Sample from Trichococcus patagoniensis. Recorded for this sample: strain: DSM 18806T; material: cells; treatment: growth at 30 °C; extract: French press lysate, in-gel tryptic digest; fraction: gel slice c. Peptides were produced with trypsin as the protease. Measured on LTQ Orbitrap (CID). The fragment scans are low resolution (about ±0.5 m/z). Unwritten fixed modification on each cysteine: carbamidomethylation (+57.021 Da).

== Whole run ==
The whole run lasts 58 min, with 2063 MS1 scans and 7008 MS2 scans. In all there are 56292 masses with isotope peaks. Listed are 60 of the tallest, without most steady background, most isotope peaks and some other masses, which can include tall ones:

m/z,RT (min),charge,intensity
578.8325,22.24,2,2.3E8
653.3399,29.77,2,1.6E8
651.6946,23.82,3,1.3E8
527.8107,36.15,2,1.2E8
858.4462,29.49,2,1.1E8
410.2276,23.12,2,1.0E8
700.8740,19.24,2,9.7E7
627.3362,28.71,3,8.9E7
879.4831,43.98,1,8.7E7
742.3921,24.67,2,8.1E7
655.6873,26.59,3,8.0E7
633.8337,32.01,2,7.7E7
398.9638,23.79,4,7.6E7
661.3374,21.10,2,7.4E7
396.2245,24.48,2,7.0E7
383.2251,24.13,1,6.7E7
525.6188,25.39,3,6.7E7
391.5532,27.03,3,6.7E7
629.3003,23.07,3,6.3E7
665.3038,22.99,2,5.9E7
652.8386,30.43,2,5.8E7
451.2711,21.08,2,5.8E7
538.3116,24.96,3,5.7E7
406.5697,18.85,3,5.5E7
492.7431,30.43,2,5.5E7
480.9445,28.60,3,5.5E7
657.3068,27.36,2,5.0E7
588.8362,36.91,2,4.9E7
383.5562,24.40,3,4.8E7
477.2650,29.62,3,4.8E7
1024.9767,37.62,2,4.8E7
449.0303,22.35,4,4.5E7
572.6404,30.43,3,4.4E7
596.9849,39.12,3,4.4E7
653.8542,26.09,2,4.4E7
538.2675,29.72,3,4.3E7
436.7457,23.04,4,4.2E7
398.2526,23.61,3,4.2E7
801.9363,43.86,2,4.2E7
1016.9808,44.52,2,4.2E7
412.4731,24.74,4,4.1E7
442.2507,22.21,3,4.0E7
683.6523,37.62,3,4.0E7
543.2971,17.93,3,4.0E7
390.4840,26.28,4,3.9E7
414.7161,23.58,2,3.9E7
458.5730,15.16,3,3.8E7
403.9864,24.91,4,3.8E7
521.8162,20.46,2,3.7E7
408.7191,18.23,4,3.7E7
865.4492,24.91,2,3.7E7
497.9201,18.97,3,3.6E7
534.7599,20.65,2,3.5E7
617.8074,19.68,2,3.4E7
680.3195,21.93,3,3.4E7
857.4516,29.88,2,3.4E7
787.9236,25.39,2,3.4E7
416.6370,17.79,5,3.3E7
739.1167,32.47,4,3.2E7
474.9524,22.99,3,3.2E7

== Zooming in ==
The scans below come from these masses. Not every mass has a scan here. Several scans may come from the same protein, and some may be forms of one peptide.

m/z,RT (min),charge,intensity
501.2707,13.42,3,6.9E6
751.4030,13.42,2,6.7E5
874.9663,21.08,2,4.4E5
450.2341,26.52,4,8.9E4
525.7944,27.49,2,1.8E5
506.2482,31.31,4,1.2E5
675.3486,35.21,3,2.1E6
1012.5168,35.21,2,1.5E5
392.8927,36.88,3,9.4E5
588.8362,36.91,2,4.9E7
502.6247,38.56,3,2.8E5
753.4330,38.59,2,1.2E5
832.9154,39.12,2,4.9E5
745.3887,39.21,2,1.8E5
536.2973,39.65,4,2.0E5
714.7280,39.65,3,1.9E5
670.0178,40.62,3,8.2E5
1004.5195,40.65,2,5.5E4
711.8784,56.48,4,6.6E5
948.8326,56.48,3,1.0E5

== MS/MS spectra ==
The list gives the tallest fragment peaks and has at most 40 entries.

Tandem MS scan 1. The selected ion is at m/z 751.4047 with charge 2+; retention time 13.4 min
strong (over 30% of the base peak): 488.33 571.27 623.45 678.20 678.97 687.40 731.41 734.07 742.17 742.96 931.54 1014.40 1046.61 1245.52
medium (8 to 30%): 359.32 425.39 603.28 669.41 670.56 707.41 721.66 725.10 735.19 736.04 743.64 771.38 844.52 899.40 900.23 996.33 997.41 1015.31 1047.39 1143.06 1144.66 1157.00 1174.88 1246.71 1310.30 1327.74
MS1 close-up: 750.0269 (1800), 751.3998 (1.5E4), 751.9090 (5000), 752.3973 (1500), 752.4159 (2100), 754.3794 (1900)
Suggested sequence: KQAQDSIKDEAIR
How sure: 99%
Ions assigned:
ion	m/z
y3	359.32
y4	488.33
b5	571.27
y5	603.28
y11++	623.45
y12++	687.40
y6	731.41
parent-H2O++	742.17
b7	771.38
y7	844.52
b8	899.40
y8	931.54
b9	1014.40
b9 isotope	1015.31
y9	1046.61
y11	1245.52
y11 isotope	1246.71
b12	1327.74

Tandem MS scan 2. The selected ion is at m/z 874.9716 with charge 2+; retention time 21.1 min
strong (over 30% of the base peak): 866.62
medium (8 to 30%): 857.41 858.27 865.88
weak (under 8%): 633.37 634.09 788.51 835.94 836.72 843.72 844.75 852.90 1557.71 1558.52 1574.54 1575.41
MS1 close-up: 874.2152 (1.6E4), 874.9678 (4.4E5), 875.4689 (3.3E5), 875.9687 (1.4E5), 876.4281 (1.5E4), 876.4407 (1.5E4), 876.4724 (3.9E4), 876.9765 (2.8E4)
Suggested sequence: QLLEAGVHFGHQTRR
How sure: 60%
Ions assigned:
ion	m/z
y11++	633.37
parent-H2O++	865.88

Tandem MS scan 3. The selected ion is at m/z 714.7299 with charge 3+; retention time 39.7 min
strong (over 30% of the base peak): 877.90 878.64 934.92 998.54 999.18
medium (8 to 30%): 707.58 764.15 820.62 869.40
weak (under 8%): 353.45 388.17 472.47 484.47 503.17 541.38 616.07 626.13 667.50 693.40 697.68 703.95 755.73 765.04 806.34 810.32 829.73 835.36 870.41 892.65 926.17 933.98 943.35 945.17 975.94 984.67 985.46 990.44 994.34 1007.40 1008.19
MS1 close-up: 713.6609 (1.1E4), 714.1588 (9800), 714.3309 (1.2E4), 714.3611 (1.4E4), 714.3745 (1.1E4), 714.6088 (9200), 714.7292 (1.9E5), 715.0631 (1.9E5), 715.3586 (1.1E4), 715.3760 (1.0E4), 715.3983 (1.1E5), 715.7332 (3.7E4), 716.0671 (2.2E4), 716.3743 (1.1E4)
Suggested sequence: RYIFTERNGIYIIDLQK
How sure: 99%
Ions assigned:
ion	m/z
y3	388.17
b11++	707.58
b12++	764.15
b6	810.32
b13++	820.62
b14-H2O++ or b14-NH3++	869.40
b14++	877.90
y7	892.65
b15++	934.92
b16++	998.54

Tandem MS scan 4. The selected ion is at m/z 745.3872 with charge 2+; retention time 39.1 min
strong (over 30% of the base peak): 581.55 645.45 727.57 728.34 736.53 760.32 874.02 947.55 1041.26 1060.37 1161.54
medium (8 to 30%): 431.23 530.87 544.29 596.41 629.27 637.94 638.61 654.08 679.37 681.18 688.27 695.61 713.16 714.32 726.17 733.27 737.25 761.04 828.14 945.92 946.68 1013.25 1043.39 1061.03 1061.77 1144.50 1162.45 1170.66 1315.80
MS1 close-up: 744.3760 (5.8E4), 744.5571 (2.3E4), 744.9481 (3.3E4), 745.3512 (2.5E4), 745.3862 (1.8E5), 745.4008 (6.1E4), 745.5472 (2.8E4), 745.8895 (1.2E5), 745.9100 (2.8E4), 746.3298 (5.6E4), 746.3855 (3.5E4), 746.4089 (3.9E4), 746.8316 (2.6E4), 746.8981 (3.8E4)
Suggested sequence: GGTLTNWDTIQKR
How sure: 99%
Ions assigned:
ion	m/z
y3	431.23
y8++	530.87
y4 or b6	544.29
y9++	581.55
y10++	637.94
y5	645.45
y11++	688.27
parent-H2O++	736.53
y6	760.32
y7	946.68
y8	1060.37
y9-NH3	1144.50
y9	1161.54
y9 isotope	1162.45
b11-NH3	1170.66
b12	1315.80

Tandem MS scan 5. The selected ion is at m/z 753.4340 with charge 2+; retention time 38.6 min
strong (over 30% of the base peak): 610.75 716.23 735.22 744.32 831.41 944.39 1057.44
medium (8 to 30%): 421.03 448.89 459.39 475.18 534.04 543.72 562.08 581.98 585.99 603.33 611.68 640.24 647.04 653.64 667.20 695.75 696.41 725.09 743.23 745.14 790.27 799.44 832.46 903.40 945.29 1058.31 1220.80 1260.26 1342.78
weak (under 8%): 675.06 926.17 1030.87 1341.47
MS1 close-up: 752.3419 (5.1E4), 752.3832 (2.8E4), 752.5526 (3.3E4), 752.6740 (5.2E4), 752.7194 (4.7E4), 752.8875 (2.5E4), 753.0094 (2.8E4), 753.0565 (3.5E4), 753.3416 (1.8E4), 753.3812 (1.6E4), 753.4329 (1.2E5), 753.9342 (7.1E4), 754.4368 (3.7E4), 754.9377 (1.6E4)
Suggested sequence: N(deam)GIYIIDLQKTVK
How sure: 95%
Ions assigned:
ion	m/z
a4	421.03
b4	448.89
y4	475.18
a5	534.04
b5	562.08
y5	603.33
y10++	610.75
y11++	667.20
b6	675.06
y12++	695.75
y6	716.23
parent-H2O++	744.32
b7	790.27
y7	831.41
y7 isotope	832.46
b8	903.40
y8	944.39
y8 isotope	945.29
y9	1057.44
y9 isotope	1058.31
y10	1220.80
b12-H2O	1341.47

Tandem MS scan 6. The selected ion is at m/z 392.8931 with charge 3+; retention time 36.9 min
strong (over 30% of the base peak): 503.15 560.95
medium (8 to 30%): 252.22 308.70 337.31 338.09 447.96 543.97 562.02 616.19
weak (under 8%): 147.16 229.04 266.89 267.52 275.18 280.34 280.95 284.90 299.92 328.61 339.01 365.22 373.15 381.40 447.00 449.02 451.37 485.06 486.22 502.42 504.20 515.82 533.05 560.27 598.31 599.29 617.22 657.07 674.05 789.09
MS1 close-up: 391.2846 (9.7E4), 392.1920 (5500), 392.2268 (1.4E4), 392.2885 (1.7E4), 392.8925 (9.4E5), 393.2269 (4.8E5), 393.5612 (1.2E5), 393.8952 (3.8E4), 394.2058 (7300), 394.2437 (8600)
Suggested sequence: NGIYIIDLQK
How sure: 99%
Ions assigned:
ion	m/z
y4++	252.22
b3-H2O	266.89
b5++	280.95
b3	284.90
y5++	308.70
b6++	337.31
b4	447.96
b4 isotope	449.02
y4 or y8++	503.15
b9++	515.82
b5-NH3	543.97
b5	560.95
b5 isotope	562.02
y5	616.19
y5 isotope	617.22
b6	674.05
b7	789.09

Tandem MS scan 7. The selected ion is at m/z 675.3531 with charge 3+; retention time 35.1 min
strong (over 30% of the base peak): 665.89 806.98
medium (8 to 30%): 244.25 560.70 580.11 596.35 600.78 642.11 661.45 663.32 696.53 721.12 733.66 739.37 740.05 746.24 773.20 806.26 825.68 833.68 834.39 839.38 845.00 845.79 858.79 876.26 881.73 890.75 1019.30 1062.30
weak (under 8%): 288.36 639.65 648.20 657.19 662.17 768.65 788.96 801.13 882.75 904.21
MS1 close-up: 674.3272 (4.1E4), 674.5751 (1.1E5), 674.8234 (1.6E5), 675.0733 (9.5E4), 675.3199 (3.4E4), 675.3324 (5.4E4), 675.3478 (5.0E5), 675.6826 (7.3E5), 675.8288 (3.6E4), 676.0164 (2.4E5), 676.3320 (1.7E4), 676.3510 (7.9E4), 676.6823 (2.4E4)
Suggested sequence: LKSIEAM(ox)SEDGTFELLPK
How sure: 90%
Ions assigned:
ion	m/z
y2	244.25
b10++	560.70
b11-H2O++	580.11
b12++	639.65
b6	642.11
y6	746.24
b14-H2O++	768.65
b15++	834.39
y15-H2O++	839.38
b8	876.26
b16-H2O++	881.73
b16++	890.75
y8	904.21
y9	1019.30

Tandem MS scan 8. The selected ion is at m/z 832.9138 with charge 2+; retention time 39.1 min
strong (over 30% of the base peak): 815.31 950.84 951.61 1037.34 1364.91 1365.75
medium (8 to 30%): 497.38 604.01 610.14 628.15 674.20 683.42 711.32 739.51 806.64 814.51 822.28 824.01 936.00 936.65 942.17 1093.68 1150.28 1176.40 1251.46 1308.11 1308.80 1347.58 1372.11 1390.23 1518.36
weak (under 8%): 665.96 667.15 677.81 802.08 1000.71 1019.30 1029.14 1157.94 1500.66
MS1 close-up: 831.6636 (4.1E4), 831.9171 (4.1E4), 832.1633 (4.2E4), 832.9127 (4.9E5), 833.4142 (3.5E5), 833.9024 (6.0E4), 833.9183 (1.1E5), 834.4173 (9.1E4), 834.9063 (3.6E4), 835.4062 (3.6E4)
Suggested sequence: WLGGTLTNW(diox)DTIQK
How sure: 90%
Ions assigned:
ion	m/z
y5	604.01
b6-H2O	610.14
b6	628.15
y12-H2O++	674.20
y12++	683.42
b7-H2O	711.32
y6	822.28
parent-H2O++	824.01
y8-H2O	1019.30
y8	1037.34
y9	1150.28
b10	1176.40
y10	1251.46
y12-H2O	1347.58
y12	1365.75
b13-H2O	1500.66
b13	1518.36

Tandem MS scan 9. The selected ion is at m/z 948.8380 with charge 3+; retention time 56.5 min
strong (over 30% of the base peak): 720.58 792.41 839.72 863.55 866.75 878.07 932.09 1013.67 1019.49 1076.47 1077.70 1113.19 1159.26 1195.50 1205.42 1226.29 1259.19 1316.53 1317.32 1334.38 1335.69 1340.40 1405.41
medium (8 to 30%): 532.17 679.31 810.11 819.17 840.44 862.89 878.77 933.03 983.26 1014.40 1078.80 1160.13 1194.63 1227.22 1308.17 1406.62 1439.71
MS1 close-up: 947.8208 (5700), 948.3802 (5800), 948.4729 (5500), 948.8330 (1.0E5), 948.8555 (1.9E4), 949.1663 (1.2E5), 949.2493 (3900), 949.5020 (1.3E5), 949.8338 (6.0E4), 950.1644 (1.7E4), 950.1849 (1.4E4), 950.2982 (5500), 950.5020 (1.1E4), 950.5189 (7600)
Suggested sequence: LVDEAYKYMLNVAEEGGVALFVGTKK
How sure: 99%
Ions assigned:
ion	m/z
y5	532.17
y6	679.31
y7	792.41
y16++	810.11
b7	819.17
y23+++	839.72
y8	863.55
y17++	866.75
y24+++	878.07
y18++	932.09
y19++	1013.67
y10	1019.49
y11	1076.47
y20++	1077.70
b9	1113.19
y21++	1159.26
y22++	1194.63
y12	1205.42
b10	1226.29
b10 isotope	1227.22
y23++	1259.19
y24++	1316.53
y13	1334.38
b11	1340.40
y14	1405.41
b12	1439.71

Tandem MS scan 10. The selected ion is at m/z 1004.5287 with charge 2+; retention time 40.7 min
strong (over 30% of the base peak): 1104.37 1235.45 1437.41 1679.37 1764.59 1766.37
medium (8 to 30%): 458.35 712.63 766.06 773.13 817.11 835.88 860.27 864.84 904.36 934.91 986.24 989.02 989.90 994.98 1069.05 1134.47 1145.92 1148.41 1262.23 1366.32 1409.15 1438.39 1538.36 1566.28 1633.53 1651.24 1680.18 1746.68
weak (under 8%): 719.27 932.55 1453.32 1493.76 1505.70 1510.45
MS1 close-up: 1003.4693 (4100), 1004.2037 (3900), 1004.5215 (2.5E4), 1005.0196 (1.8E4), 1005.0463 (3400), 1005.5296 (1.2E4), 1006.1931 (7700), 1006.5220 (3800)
Suggested sequence: LKSIEAMSEDGTFELLPK
How sure: 99%
Ions assigned:
ion	m/z
y13++	719.27
b7	773.13
b8	860.27
y8	904.36
b9	989.02
b9 isotope	989.90
b10	1104.37
y10	1148.41
y11	1235.45
b12	1262.23
y12	1366.32
y13	1437.41
y13 isotope	1438.39
a14	1510.45
b14	1538.36
y14	1566.28
b15-H2O	1633.53
y15	1679.37
y15 isotope	1680.18
b16-H2O	1746.68
b16	1764.59
y16	1766.37

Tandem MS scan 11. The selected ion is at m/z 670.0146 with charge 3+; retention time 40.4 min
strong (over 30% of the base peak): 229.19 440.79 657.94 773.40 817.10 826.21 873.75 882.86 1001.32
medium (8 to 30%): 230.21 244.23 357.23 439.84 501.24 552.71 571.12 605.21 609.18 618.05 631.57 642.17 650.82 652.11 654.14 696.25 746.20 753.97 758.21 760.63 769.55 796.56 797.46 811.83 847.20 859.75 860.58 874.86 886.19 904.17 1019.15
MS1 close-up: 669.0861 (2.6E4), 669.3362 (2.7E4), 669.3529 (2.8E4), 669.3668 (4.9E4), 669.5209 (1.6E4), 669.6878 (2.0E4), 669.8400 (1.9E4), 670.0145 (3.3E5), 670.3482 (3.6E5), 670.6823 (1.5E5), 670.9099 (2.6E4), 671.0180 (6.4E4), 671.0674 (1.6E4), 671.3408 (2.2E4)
Against scan 7, this peptide measures about 16.02 Da lighter. Recurring here: scan 7's b6, y2 and y6. Shifted by that mass, divided by the ion's charge: scan 7's b10++ to 552.71, b15++ to 826.21, b16++ to 882.86.
Suggested sequence: LKSIEAMSEDGTFELLPK
How sure: 99%
Ions assigned:
ion	m/z
y2	244.23
y3	357.23
b10++	552.71
b6	642.17
y6	746.20
b7	773.40
b15++	826.21
b16++	882.86

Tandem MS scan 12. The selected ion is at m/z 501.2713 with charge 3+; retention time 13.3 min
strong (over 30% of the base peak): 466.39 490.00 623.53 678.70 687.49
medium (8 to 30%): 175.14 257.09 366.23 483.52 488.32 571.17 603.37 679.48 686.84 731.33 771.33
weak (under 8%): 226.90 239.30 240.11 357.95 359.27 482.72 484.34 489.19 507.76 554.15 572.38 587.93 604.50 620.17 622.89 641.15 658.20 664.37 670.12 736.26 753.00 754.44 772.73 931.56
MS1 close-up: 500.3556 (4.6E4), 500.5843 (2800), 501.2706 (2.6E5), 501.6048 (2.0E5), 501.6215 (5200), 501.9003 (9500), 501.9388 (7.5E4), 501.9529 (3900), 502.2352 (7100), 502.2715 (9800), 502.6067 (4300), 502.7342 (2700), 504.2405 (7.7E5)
Same neutral mass as scan 1, at another charge and at about the same time. Shared peaks include scan 1's b7, y3, y4, y5, y6, y8, y11++ and y12++.
Suggested sequence: KQAQDSIKDEAIR
How sure: 99%
Ions assigned:
ion	m/z
y1	175.14
b2-NH3	240.11
b2	257.09
y3	359.27
y6++	366.23
y8++	466.39
y4	488.32
b9++	507.76
b5-NH3	554.15
b5	571.17
y10++	587.93
y5	603.37
y5 isotope	604.50
y11++	623.53
b6	658.20
b12++	664.37
y12++	687.49
y6	731.33
b7	771.33
y8	931.56

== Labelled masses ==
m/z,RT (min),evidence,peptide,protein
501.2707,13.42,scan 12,KQAQDSIKDEAIR,rpsB
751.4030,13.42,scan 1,KQAQDSIKDEAIR,rpsB
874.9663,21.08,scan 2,QLLEAGVHFGHQTRR (uncertain),"rpsB, if the peptide is right"
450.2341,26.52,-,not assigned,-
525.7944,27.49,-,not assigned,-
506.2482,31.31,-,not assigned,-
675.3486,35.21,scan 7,LKSIEAM(ox)SEDGTFELLPK,rpsB
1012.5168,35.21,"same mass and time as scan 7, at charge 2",LKSIEAM(ox)SEDGTFELLPK,rpsB
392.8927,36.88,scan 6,NGIYIIDLQK,rpsB
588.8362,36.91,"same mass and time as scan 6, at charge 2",NGIYIIDLQK,rpsB
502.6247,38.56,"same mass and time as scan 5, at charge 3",N(deam)GIYIIDLQKTVK,rpsB
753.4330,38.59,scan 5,N(deam)GIYIIDLQKTVK,rpsB
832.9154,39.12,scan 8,WLGGTLTNW(diox)DTIQK,rpsB
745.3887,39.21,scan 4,GGTLTNWDTIQKR,rpsB
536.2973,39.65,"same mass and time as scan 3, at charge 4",RYIFTERNGIYIIDLQK,rpsB
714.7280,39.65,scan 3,RYIFTERNGIYIIDLQK,rpsB
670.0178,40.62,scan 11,LKSIEAMSEDGTFELLPK,rpsB
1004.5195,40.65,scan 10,LKSIEAMSEDGTFELLPK,rpsB
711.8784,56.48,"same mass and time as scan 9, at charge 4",LVDEAYKYMLNVAEEGGVALFVGTKK,rpsB
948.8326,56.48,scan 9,LVDEAYKYMLNVAEEGGVALFVGTKK,rpsB

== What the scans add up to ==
- Scans 1, 3, 4, 5, 6, 7, 8, 9, 10, 11 and 12: 8 peptides of Small ribosomal subunit protein uS2 (rpsB, A0A2T5IKB4). These scans cover residues 29-86, 96-110 and 114-131 of its 261 residues. Scan 2 may belong here too.